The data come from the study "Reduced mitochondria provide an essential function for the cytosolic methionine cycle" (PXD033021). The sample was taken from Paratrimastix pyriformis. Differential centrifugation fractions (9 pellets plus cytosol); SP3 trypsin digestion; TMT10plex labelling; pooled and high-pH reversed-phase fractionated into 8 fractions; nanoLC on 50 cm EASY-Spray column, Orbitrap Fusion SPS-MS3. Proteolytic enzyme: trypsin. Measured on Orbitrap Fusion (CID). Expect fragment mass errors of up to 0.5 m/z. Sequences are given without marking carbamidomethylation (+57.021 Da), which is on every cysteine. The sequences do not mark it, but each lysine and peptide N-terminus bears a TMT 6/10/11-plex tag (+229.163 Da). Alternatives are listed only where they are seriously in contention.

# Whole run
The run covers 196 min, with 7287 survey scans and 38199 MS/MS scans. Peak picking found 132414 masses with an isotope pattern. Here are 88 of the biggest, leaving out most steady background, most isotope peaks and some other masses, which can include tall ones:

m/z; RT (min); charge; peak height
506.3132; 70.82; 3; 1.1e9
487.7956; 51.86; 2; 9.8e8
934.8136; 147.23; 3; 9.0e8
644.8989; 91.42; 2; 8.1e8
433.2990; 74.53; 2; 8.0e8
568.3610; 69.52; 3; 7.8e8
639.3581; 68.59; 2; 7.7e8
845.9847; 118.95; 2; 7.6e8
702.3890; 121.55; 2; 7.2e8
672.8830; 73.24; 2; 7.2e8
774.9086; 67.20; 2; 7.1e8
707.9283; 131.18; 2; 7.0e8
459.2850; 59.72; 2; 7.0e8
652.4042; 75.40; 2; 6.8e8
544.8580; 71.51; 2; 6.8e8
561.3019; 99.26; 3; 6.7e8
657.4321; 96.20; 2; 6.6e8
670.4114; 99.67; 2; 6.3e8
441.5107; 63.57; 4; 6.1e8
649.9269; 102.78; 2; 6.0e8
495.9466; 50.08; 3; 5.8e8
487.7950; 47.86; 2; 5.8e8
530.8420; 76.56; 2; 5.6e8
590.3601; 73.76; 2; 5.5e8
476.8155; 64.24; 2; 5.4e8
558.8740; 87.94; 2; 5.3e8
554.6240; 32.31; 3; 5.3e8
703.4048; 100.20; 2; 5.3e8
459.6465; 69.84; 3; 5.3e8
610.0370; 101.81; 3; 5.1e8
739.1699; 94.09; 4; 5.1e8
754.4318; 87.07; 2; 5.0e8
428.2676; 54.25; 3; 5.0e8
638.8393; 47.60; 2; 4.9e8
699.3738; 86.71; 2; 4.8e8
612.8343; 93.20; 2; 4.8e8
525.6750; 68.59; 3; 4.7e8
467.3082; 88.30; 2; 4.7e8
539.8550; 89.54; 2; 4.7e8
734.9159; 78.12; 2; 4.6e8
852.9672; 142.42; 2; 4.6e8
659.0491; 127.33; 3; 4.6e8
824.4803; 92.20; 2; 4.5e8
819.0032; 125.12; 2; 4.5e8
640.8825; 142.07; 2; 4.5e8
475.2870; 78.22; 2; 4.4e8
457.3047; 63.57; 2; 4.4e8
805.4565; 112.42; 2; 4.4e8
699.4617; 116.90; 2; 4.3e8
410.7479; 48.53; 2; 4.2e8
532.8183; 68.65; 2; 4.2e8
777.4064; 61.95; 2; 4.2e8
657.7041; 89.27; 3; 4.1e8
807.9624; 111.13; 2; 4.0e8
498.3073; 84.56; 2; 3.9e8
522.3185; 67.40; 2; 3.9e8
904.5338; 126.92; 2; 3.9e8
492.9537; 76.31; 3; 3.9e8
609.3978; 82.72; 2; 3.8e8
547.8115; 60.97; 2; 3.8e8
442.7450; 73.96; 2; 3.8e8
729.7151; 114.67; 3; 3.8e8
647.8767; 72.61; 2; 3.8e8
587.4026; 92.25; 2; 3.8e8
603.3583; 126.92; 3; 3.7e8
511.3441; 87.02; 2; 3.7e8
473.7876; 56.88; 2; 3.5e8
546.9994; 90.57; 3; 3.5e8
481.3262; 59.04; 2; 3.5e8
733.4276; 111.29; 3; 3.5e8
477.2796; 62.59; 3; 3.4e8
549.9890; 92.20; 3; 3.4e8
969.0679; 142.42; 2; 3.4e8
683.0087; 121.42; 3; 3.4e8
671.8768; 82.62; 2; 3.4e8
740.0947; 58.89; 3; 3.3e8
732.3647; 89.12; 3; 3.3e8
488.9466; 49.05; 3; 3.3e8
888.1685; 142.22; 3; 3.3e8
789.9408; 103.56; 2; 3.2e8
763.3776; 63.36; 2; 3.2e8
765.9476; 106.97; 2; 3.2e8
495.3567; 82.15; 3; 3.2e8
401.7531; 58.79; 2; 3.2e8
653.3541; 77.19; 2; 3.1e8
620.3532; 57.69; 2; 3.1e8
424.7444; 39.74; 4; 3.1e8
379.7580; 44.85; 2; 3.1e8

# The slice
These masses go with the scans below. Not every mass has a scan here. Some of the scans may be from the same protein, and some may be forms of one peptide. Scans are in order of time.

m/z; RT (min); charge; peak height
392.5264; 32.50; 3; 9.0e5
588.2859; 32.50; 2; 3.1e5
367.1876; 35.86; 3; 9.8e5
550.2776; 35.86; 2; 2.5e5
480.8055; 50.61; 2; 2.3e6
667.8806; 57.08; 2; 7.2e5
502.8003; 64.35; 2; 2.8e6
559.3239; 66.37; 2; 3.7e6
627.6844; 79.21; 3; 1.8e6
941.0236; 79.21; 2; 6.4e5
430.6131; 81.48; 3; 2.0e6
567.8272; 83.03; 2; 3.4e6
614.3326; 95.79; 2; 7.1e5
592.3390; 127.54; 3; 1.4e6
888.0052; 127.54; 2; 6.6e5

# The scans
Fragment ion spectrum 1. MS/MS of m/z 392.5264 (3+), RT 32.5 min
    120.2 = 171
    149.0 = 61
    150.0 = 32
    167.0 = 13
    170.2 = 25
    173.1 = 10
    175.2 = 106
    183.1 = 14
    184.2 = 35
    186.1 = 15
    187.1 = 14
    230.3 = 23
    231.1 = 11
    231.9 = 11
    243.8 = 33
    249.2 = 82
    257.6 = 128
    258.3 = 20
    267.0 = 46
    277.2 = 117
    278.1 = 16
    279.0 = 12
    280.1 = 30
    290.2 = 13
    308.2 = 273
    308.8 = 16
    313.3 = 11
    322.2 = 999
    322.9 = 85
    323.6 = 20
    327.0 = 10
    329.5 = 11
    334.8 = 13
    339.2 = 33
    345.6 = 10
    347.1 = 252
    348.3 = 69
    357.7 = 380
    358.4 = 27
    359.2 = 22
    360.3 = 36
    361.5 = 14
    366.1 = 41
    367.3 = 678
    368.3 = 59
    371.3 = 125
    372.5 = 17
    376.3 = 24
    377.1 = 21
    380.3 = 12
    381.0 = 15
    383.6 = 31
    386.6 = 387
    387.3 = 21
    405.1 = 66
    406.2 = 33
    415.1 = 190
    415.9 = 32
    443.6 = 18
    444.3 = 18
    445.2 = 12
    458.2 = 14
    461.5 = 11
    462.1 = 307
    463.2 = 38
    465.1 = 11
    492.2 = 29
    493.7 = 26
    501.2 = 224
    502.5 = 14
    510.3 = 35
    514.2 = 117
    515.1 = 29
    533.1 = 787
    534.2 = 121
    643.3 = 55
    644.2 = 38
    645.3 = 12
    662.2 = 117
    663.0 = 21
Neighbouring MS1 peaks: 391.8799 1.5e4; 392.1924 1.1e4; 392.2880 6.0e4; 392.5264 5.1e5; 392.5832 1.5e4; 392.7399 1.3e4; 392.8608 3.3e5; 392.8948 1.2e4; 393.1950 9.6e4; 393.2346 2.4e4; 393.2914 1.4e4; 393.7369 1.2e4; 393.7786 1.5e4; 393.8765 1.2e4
Plausible peptides:
#1 HFEADGDR (0.99)
Peaks accounted for:
| m/z | ion |
|---|---|
| 322.2 | b(3)^2 |
| 533.1 | y(5) |
| 367.3 | b(1) |
| 386.6 | precursor-H2O^3 |
| 357.7 | b(4)^2 |
| 462.1 | y(4) |
| 347.1 | y(3) |
| 501.2 | b(7)^2 |
| 415.1 | b(5)^2 |
| 120.2 | immonium F |
| 257.6 | b(2)^2 |
| 534.2 | y(5) M+1 |
| 514.2 | b(2) |
| 662.2 | y(6) |
| 175.2 | y(1) |
| 405.1 | y(7)^2 |
| 368.3 | b(1) M+1 |
| 643.3 | b(3) |
| 463.2 | y(4) M+1 |
| 339.2 | a(1) |
| 515.1 | b(2) M+1 |
| 663.0 | y(6) M+1 |

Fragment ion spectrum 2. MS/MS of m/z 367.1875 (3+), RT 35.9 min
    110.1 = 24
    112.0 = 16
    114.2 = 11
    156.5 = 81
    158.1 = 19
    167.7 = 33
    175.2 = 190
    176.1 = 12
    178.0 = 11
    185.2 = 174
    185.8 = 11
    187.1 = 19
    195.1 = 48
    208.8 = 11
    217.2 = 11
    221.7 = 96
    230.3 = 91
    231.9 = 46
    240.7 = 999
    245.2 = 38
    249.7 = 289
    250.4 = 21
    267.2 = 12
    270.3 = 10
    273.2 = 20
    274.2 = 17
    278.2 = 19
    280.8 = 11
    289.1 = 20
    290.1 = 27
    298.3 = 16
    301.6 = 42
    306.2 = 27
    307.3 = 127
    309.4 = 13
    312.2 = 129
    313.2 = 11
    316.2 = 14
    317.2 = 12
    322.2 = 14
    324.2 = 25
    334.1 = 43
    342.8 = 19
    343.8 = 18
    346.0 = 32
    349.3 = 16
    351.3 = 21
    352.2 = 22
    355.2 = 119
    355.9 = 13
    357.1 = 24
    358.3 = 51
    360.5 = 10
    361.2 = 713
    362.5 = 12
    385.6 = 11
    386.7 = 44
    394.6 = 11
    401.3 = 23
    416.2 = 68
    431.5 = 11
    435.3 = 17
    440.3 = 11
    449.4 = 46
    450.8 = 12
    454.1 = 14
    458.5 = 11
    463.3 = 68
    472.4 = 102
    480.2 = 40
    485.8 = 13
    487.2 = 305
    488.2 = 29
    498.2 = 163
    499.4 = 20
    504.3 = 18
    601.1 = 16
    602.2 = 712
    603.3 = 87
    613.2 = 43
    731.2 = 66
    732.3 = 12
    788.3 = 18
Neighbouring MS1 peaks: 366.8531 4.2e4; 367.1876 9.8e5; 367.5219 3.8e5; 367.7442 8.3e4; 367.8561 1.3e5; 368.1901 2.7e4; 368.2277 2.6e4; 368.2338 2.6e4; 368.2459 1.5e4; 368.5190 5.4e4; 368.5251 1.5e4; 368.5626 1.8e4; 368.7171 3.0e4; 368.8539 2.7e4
Plausible peptides:
#1 WADEGHR (0.99)
Peaks accounted for:
| m/z | ion |
|---|---|
| 240.7 | y(4)-H2O^2 |
| 361.2 | precursor-H2O^3 |
| 602.2 | b(3) |
| 487.2 | b(2) |
| 249.7 | y(4)^2 |
| 175.2 | y(1) |
| 185.2 | y(3)^2 |
| 498.2 | y(4) |
| 312.2 | y(2) |
| 307.3 | y(5)^2 |
| 603.3 | b(3) M+1 |
| 156.5 | y(2)^2 |
| 416.2 | b(1) |
| 463.3 | b(6)^2 |
| 731.2 | b(4) |
| 613.2 | y(5) |
| 480.2 | y(4)-H2O |
| 488.2 | b(2) M+1 |
| 357.1 | b(4)-H2O^2 |
| 110.1 | immonium H |
| 499.4 | y(4) M+1 |
| 732.3 | b(4) M+1 |

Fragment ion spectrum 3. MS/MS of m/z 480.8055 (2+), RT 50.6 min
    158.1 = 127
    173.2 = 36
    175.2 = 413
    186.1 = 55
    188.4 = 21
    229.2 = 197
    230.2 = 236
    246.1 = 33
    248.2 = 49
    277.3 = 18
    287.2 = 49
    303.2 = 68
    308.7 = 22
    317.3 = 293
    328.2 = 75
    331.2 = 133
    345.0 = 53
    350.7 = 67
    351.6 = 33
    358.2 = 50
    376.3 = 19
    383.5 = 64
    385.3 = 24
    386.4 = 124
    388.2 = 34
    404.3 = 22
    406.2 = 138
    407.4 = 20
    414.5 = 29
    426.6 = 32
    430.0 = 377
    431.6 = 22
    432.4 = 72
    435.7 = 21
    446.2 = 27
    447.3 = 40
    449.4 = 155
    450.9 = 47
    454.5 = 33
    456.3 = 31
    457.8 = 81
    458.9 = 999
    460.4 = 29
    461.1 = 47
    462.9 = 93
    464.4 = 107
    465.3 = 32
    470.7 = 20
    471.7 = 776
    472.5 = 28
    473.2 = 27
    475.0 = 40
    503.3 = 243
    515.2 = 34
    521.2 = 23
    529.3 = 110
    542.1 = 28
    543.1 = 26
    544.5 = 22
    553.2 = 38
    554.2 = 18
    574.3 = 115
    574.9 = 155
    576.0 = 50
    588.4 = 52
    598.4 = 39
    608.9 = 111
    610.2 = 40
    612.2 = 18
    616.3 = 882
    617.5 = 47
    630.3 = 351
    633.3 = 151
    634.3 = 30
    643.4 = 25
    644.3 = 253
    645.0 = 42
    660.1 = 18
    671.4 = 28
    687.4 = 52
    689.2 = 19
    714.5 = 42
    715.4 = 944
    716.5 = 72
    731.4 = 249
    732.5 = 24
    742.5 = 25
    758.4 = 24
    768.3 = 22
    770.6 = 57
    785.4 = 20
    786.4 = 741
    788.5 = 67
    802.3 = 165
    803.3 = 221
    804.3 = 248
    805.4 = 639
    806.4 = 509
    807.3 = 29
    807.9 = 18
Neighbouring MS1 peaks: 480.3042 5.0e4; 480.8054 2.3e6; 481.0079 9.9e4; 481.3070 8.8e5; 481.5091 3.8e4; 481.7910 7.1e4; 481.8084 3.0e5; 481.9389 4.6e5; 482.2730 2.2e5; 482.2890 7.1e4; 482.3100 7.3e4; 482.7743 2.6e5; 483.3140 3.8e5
Plausible peptides:
#1 TTALVAR (0.99)
Peaks accounted for:
| m/z | ion |
|---|---|
| 715.4 | b(5) |
| 616.3 | b(4) |
| 471.7 | precursor-H2O^2 |
| 786.4 | b(6) |
| 175.2 | y(1) |
| 630.3 | y(6) |
| 503.3 | b(3) |
| 331.2 | b(1) |
| 158.1 | y(1)-NH3 |
| 529.3 | y(5) |
| 716.5 | b(5) M+1 |
| 303.2 | a(1) |
| 598.4 | b(4)-H2O |
| 246.1 | y(2) |
| 404.3 | a(2) |

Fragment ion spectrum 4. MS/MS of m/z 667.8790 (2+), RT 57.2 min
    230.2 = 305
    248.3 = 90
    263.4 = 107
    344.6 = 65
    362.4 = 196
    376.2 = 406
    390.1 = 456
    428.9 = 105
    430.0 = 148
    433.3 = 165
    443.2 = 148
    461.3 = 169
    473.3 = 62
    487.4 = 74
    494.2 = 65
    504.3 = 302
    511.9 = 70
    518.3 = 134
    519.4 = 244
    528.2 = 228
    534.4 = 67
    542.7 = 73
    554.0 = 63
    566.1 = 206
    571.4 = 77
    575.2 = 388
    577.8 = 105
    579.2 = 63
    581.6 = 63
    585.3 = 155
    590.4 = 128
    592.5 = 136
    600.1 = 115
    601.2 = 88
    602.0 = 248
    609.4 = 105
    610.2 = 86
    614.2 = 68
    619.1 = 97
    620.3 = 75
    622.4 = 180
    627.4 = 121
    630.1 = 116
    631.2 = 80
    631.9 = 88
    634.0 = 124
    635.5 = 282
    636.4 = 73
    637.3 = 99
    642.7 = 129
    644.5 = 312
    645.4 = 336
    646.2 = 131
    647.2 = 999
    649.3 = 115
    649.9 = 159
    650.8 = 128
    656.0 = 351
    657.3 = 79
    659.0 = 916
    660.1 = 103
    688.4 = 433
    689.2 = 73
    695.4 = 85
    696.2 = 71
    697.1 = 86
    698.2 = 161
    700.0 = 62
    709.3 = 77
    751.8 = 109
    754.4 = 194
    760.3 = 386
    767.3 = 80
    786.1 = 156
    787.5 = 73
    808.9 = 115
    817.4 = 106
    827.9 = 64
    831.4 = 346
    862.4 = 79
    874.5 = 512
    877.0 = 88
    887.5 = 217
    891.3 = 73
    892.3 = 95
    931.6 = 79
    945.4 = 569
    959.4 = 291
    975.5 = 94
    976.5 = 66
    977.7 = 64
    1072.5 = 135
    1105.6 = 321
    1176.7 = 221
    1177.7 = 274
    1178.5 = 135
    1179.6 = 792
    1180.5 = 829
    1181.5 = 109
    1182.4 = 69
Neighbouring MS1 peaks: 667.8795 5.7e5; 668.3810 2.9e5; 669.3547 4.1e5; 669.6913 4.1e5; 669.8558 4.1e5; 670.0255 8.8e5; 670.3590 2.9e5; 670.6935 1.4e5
Plausible peptides:
#1 CAGELAQK (0.99)
Peaks accounted for:
| m/z | ion |
|---|---|
| 647.2 | b(4) |
| 659.0 | precursor-H2O^2 |
| 945.4 | y(7) |
| 874.5 | y(6) |
| 390.1 | b(1) |
| 688.4 | y(4) |
| 376.2 | y(1) |
| 575.2 | y(3) |
| 760.3 | b(5) |
| 831.4 | b(6) |
| 504.3 | y(2) |
| 959.4 | b(7) |
| 461.3 | b(2) |
| 443.2 | b(2)-H2O |
| 518.3 | b(3) |
| 817.4 | y(5) |
| 344.6 | y(4)^2 |
| 473.3 | y(7)^2 |

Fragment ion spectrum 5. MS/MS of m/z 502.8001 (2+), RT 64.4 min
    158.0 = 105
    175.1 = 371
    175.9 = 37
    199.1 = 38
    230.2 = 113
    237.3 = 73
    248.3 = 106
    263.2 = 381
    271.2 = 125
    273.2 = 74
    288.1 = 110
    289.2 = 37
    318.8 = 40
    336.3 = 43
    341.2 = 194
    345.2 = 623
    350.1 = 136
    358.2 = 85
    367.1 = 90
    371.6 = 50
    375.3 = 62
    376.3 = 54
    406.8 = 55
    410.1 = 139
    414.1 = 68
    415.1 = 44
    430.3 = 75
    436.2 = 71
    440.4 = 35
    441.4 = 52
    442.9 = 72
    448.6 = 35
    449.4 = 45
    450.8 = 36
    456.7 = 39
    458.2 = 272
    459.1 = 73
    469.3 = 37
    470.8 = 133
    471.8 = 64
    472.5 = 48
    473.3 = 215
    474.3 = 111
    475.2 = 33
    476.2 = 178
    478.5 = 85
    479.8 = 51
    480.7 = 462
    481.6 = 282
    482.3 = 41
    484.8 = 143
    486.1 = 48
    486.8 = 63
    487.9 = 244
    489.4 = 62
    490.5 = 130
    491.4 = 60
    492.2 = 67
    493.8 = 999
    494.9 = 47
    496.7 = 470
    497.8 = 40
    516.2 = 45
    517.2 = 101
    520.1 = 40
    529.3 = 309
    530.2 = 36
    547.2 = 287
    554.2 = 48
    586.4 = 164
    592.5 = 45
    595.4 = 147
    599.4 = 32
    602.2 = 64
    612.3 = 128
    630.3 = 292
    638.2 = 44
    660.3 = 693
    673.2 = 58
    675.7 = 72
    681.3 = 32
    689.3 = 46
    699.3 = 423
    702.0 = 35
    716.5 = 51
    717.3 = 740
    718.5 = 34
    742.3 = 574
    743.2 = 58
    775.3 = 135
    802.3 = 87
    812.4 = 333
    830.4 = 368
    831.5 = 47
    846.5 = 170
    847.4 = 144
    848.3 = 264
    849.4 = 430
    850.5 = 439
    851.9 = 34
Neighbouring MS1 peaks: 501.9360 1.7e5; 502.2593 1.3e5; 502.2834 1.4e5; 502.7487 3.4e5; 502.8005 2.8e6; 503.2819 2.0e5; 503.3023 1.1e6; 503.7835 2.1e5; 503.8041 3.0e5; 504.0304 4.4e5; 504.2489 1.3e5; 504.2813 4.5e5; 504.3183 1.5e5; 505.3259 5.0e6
Plausible peptides:
#1 DIATSLR (0.99)
Peaks accounted for:
| m/z | ion |
|---|---|
| 493.8 | precursor-H2O^2 |
| 717.3 | b(5) |
| 660.3 | y(6) |
| 345.2 | b(1) |
| 699.3 | b(5)-H2O |
| 175.1 | y(1) |
| 830.4 | b(6) |
| 812.4 | b(6)-H2O |
| 529.3 | b(3) |
| 630.3 | b(4) |
| 547.2 | y(5) |
| 458.2 | b(2) |
| 476.2 | y(4) |
| 612.3 | b(4)-H2O |
| 271.2 | y(2)-NH3 |
| 288.1 | y(2) |
| 158.0 | y(1)-NH3 |
| 430.3 | a(2) |
| 459.1 | b(2) M+1 |
| 375.3 | y(3) |
| 831.5 | b(6) M+1 |

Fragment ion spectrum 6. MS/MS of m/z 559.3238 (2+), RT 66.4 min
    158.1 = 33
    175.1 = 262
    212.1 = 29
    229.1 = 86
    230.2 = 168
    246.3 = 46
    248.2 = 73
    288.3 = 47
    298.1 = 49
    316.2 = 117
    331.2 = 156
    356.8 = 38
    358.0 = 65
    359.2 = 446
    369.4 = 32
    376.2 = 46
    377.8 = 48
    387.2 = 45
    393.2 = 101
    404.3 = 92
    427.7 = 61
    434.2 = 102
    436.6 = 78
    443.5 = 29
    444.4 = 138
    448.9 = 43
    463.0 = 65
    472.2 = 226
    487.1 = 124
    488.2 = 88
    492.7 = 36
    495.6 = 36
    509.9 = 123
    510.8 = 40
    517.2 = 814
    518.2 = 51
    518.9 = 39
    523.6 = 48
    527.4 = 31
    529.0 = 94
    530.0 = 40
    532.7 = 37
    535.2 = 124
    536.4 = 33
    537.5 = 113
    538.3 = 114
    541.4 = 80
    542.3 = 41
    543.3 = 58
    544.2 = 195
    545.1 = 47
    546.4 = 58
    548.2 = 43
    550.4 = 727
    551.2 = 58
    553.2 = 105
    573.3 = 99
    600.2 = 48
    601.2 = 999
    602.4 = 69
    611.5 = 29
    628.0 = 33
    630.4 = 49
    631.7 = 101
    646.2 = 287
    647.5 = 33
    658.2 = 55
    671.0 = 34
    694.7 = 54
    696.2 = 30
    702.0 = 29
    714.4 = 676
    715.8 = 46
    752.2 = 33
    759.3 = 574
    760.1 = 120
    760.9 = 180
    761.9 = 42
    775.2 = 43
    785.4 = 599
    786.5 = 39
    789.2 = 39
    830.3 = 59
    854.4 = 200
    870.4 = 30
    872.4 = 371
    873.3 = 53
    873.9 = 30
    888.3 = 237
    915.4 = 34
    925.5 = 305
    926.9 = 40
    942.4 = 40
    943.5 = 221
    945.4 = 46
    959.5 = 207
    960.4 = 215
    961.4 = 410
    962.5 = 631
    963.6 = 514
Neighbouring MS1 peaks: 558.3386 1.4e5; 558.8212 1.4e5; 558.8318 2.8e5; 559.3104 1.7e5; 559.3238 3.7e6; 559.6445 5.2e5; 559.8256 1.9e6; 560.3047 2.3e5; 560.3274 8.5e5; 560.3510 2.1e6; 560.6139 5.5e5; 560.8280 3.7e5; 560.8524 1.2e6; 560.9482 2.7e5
Plausible peptides:
#1 ELEIASAR (0.99)
Peaks accounted for:
| m/z | ion |
|---|---|
| 601.2 | b(3) |
| 517.2 | y(5) |
| 550.4 | precursor-H2O^2 |
| 714.4 | b(4) |
| 785.4 | b(5) |
| 759.3 | y(7) |
| 359.2 | b(1) |
| 872.4 | b(6) |
| 925.5 | b(7)-H2O |
| 646.2 | y(6) |
| 175.1 | y(1) |
| 472.2 | b(2) |
| 943.5 | b(7) |
| 854.4 | b(6)-H2O |
| 331.2 | a(1) |
| 444.4 | a(2) |
| 760.1 | y(7) M+1 |
| 316.2 | y(3)-NH3 |
| 573.3 | a(3) |
| 404.3 | y(4) |
| 229.1 | y(2)-NH3 |
| 602.4 | b(3) M+1 |
| 873.3 | b(6) M+1 |
| 518.2 | y(5) M+1 |
| 387.2 | y(4)-NH3 |
| 786.5 | b(5) M+1 |

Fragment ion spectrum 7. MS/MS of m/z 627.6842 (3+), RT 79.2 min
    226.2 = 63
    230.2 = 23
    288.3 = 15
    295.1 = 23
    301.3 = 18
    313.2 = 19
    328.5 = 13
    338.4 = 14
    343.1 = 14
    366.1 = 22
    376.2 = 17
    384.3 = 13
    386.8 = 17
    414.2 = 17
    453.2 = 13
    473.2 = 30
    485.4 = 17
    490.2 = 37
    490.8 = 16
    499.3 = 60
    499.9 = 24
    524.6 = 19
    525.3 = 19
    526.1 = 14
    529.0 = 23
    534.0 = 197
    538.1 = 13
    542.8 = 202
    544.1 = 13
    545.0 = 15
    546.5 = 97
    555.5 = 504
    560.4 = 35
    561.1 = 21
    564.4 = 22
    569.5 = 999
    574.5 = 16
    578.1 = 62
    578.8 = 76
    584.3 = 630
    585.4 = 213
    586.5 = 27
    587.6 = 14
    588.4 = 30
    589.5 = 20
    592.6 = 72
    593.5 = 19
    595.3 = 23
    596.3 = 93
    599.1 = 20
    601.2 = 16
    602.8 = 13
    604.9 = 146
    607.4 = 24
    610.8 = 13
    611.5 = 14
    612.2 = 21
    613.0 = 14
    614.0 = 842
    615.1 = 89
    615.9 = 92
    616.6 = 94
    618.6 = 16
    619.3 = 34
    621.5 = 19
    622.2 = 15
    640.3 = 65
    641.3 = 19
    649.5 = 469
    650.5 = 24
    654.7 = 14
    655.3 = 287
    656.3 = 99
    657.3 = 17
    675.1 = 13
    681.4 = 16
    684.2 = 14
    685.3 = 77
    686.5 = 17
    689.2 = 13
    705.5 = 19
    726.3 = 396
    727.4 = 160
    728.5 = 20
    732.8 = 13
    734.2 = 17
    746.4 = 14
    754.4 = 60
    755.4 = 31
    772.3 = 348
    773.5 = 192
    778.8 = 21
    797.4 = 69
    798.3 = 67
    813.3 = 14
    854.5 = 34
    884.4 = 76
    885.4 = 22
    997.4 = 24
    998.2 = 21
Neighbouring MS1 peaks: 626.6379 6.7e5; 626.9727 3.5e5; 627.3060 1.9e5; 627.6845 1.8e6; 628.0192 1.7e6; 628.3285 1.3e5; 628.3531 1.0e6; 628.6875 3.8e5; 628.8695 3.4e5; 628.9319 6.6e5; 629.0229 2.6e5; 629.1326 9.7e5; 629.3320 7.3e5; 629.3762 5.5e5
Plausible peptides:
#1 ALAEASPQSAAAPAQLR (0.99)
Peaks accounted for:
| m/z | ion |
|---|---|
| 614.0 | b(11)^2 |
| 584.3 | y(5) |
| 555.5 | y(11)^2 |
| 649.5 | b(12)^2 |
| 726.3 | y(7) |
| 772.3 | b(6) |
| 655.3 | y(6) |
| 585.4 | y(5) M+1 |
| 542.8 | b(9)^2 |
| 534.0 | b(9)-H2O^2 |
| 773.5 | b(6) M+1 |
| 727.4 | y(7) M+1 |
| 604.9 | b(11)-H2O^2 |
| 656.3 | y(6) M+1 |
| 546.5 | y(11)-H2O^2 |
| 596.3 | b(4)-H2O |
| 685.3 | b(5) |
| 884.4 | y(9) |
| 640.3 | b(12)-H2O^2 |
| 754.4 | b(6)-H2O |
| 499.3 | b(8)^2 |
| 490.2 | b(8)-H2O^2 |
| 755.4 | b(6)-H2O M+1 |
| 997.4 | b(8) |
| 885.4 | y(9) M+1 |
| 686.5 | b(5) M+1 |

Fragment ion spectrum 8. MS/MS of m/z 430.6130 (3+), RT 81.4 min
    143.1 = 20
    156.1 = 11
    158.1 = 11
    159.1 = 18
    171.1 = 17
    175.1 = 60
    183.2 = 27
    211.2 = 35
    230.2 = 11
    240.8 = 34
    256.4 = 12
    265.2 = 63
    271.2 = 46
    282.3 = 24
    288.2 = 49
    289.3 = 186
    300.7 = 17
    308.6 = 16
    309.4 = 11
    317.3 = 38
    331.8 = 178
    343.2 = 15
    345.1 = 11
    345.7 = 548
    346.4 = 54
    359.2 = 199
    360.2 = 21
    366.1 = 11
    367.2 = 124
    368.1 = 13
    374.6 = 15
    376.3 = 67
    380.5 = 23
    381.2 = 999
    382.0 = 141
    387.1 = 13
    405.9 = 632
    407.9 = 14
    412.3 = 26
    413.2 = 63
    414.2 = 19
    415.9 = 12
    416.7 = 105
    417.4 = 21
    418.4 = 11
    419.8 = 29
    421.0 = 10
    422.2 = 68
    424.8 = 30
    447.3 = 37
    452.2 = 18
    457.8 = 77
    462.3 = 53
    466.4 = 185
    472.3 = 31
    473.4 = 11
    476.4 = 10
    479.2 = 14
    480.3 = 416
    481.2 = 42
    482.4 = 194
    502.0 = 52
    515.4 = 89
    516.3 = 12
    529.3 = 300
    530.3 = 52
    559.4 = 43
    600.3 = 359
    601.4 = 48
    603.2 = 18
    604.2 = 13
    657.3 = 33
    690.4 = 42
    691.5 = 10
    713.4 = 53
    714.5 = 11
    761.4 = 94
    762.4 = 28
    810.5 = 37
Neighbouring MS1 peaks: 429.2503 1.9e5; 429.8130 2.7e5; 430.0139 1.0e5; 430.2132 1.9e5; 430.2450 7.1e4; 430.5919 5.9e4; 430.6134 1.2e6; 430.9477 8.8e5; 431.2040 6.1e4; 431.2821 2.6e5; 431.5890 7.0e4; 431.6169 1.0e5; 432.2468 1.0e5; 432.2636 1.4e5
Plausible peptides:
#1 HLPLAVAAIR (0.99)
Peaks accounted for:
| m/z | ion |
|---|---|
| 381.2 | b(5)^2 |
| 405.9 | y(8)^2 |
| 345.7 | b(4)^2 |
| 480.3 | b(2) |
| 600.3 | y(6) |
| 529.3 | y(5) |
| 359.2 | y(3) |
| 289.3 | b(3)^2 |
| 466.4 | b(7)^2 |
| 367.2 | b(1) |
| 761.4 | b(5) |
| 265.2 | y(5)^2 |
| 413.2 | y(4)-NH3 |
| 175.1 | y(1) |
| 713.4 | y(7) |
| 502.0 | b(8)^2 |
| 530.3 | y(5) M+1 |
| 288.2 | y(2) |
| 601.4 | y(6) M+1 |
| 559.4 | b(3)-H2O |
| 690.4 | b(4) |
| 481.2 | b(2) M+1 |
| 810.5 | y(8) |
| 762.4 | b(5) M+1 |
| 412.3 | y(4)-H2O |
| 360.2 | y(3) M+1 |
| 414.2 | y(4)-NH3 M+1 |
| 368.1 | b(1) M+1 |
| 714.5 | y(7) M+1 |
| 691.5 | b(4) M+1 |

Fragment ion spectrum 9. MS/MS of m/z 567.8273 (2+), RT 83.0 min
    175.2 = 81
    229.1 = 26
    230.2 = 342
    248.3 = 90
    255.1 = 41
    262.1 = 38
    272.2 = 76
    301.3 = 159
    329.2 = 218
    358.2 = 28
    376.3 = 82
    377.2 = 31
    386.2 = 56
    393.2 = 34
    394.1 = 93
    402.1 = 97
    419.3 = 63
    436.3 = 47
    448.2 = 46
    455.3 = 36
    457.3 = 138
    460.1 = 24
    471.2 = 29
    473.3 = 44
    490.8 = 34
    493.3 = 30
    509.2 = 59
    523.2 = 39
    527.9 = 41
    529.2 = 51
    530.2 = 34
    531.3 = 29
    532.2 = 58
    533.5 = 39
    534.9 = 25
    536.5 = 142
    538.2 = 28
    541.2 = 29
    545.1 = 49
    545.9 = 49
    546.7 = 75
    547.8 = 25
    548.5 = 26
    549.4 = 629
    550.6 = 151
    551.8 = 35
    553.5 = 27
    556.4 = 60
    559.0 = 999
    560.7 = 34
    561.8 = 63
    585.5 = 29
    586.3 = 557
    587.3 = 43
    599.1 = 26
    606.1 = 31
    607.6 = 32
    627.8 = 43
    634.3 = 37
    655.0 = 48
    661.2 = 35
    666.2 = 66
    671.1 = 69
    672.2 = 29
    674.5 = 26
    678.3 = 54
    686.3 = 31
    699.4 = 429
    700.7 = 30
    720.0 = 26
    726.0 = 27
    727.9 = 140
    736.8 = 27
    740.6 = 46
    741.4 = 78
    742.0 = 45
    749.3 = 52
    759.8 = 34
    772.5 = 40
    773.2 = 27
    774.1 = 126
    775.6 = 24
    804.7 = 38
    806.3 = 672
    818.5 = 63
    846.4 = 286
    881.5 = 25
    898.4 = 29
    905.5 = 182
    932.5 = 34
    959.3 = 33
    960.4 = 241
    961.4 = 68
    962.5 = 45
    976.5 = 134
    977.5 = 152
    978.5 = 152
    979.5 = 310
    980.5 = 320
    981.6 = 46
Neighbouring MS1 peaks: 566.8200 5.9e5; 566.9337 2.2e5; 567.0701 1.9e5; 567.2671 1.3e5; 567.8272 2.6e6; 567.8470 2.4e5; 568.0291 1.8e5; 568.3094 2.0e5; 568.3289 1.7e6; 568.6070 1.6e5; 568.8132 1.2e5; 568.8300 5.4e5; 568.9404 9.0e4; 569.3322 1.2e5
Plausible peptides:
#1 VGAELFNR (0.99)
Peaks accounted for:
| m/z | ion |
|---|---|
| 559.0 | precursor-H2O^2 |
| 806.3 | y(7) |
| 549.4 | y(4) |
| 586.3 | b(4) |
| 699.4 | b(5) |
| 846.4 | b(6) |
| 960.4 | b(7) |
| 329.2 | b(1) |
| 301.3 | a(1) |
| 457.3 | b(3) |
| 175.2 | y(1) |
| 961.4 | b(7) M+1 |
| 532.2 | y(4)-NH3 |
| 386.2 | b(2) |
| 678.3 | y(5) |
| 749.3 | y(6) |
| 587.3 | b(4) M+1 |
| 358.2 | a(2) |

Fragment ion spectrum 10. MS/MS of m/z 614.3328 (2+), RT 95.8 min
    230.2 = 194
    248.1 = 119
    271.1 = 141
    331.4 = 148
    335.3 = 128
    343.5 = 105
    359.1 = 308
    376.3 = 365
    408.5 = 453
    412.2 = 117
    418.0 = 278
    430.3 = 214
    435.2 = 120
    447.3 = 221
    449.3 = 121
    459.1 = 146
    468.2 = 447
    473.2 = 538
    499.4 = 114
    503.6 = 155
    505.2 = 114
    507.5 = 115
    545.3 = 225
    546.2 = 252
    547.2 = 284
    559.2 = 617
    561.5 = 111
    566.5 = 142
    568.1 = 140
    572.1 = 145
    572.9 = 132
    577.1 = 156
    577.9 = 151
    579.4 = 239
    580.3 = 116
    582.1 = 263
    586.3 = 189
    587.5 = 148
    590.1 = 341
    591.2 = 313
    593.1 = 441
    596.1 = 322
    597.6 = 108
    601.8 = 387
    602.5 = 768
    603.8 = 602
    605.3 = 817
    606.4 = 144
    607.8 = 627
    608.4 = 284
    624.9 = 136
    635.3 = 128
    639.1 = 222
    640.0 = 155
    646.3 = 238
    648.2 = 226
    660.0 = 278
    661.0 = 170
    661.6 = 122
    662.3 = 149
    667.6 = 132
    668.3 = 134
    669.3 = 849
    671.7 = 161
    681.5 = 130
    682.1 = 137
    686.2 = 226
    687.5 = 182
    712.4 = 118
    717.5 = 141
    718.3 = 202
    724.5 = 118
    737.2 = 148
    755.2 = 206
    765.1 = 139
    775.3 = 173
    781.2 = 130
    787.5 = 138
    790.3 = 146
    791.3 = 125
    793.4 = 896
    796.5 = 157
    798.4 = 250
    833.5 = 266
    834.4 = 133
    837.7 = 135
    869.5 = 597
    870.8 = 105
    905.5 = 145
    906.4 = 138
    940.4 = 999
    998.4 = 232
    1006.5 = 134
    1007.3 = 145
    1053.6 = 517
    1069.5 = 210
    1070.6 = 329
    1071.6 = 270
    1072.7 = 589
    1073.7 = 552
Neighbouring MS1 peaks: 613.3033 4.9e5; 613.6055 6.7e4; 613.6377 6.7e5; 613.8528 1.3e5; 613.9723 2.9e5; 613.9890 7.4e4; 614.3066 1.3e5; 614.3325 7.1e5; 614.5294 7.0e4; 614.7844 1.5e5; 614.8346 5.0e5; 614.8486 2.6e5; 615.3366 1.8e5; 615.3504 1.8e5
Plausible peptides:
#1 EAESFFLR (0.99)
Peaks accounted for:
| m/z | ion |
|---|---|
| 940.4 | b(6) |
| 793.4 | b(5) |
| 669.3 | y(5) |
| 605.3 | precursor-H2O^2 |
| 559.2 | b(3) |
| 869.5 | y(7) |
| 1053.6 | b(7) |
| 359.1 | b(1) |
| 798.4 | y(6) |
| 646.3 | b(4) |
| 430.3 | b(2) |
| 775.3 | b(5)-H2O |
| 271.1 | y(2)-NH3 |
| 335.3 | y(5)^2 |
| 435.2 | y(3) |
| 412.2 | b(2)-H2O |

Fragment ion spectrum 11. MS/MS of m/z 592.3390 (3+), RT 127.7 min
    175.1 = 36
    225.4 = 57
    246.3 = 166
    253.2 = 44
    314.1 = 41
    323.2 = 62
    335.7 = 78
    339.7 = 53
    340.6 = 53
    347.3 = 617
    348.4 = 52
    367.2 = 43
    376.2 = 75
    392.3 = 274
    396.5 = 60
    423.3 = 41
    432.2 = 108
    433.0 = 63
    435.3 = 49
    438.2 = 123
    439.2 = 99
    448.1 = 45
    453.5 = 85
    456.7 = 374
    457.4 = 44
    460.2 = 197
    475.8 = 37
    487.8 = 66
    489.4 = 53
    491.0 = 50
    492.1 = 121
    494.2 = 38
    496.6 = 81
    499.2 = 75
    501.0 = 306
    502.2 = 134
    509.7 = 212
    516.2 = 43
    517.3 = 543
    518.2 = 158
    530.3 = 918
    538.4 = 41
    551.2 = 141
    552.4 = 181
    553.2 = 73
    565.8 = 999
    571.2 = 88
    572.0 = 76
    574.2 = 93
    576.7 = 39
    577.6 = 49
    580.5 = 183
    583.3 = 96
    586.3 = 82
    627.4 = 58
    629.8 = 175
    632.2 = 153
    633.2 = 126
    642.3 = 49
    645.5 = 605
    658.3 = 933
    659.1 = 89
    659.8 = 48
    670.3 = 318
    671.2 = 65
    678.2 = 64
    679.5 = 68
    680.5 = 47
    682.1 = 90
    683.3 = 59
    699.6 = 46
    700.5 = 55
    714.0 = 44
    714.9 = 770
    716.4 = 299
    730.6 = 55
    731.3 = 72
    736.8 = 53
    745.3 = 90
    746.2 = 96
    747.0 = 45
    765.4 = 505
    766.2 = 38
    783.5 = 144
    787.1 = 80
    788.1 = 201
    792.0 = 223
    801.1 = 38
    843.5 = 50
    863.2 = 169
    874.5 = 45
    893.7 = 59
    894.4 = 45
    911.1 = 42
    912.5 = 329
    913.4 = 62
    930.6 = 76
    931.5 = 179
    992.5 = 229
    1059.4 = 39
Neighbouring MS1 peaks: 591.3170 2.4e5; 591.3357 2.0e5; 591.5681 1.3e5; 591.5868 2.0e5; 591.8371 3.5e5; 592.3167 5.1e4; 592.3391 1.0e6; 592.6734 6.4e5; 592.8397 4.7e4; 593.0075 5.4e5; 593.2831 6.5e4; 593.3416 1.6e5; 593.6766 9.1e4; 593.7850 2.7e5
Plausible peptides:
#1 QVNVIEFAQGLTAR (0.99)
Peaks accounted for:
| m/z | ion |
|---|---|
| 565.8 | b(8)^2 |
| 658.3 | b(10)^2 |
| 530.3 | b(7)^2 |
| 714.9 | b(11)^2 |
| 347.3 | y(3) |
| 645.5 | y(6) |
| 517.3 | y(5) |
| 765.4 | b(12)^2 |
| 912.5 | b(6) |
| 670.3 | b(4) |
| 716.4 | y(7) |
| 992.5 | y(9) |
| 792.0 | b(13)-H2O^2 |
| 460.2 | y(4) |
| 629.8 | b(9)^2 |
| 246.3 | y(2) |
| 518.2 | y(5) M+1 |
| 783.5 | b(5) |
| 432.2 | y(8)^2 |
| 571.2 | b(3) |
| 586.3 | precursor-H2O^3 |
| 496.6 | y(9)^2 |
| 671.2 | b(4) M+1 |
| 913.4 | b(6) M+1 |
| 659.8 | y(12)^2 |
| 1059.4 | b(7) |
| 175.1 | y(1) |

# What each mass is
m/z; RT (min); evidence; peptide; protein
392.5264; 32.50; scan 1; HFEADGDR; tRNA-splicing endonuclease positive effector (A0ABQ8U5S2)
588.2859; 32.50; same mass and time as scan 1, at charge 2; HFEADGDR; tRNA-splicing endonuclease positive effector (A0ABQ8U5S2)
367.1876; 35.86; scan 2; WADEGHR; tRNA-splicing endonuclease positive effector (A0ABQ8U5S2)
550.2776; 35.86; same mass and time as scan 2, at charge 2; WADEGHR; tRNA-splicing endonuclease positive effector (A0ABQ8U5S2)
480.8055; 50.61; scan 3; TTALVAR; tRNA-splicing endonuclease positive effector (A0ABQ8U5S2)
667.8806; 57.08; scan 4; CAGELAQK; tRNA-splicing endonuclease positive effector (A0ABQ8U5S2)
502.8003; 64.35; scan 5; DIATSLR; tRNA-splicing endonuclease positive effector (A0ABQ8U5S2)
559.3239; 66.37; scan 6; ELEIASAR; tRNA-splicing endonuclease positive effector (A0ABQ8U5S2)
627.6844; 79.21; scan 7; ALAEASPQSAAAPAQLR; tRNA-splicing endonuclease positive effector (A0ABQ8U5S2)
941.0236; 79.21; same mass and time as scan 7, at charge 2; ALAEASPQSAAAPAQLR; tRNA-splicing endonuclease positive effector (A0ABQ8U5S2)
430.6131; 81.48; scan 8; HLPLAVAAIR; tRNA-splicing endonuclease positive effector (A0ABQ8U5S2)
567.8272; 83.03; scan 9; VGAELFNR; tRNA-splicing endonuclease positive effector (A0ABQ8U5S2)
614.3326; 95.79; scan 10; EAESFFLR; tRNA-splicing endonuclease positive effector (A0ABQ8U5S2)
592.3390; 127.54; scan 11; QVNVIEFAQGLTAR; tRNA-splicing endonuclease positive effector (A0ABQ8U5S2)
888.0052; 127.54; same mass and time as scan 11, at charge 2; QVNVIEFAQGLTAR; tRNA-splicing endonuclease positive effector (A0ABQ8U5S2)

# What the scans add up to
- Scans 1, 2, 3, 4, 5, 6, 7, 8, 9, 10 and 11: 11 peptides of tRNA-splicing endonuclease positive effector (PAPYR_10549, A0ABQ8U5S2). These scans cover residues 1208-1215, 1229-1235, 1245-1261, 1901-1908, 1913-1920, 2019-2025, 2415-2422, 2981-2994, 3113-3122, 3197-3204 and 3207-3213 of its 3214 residues.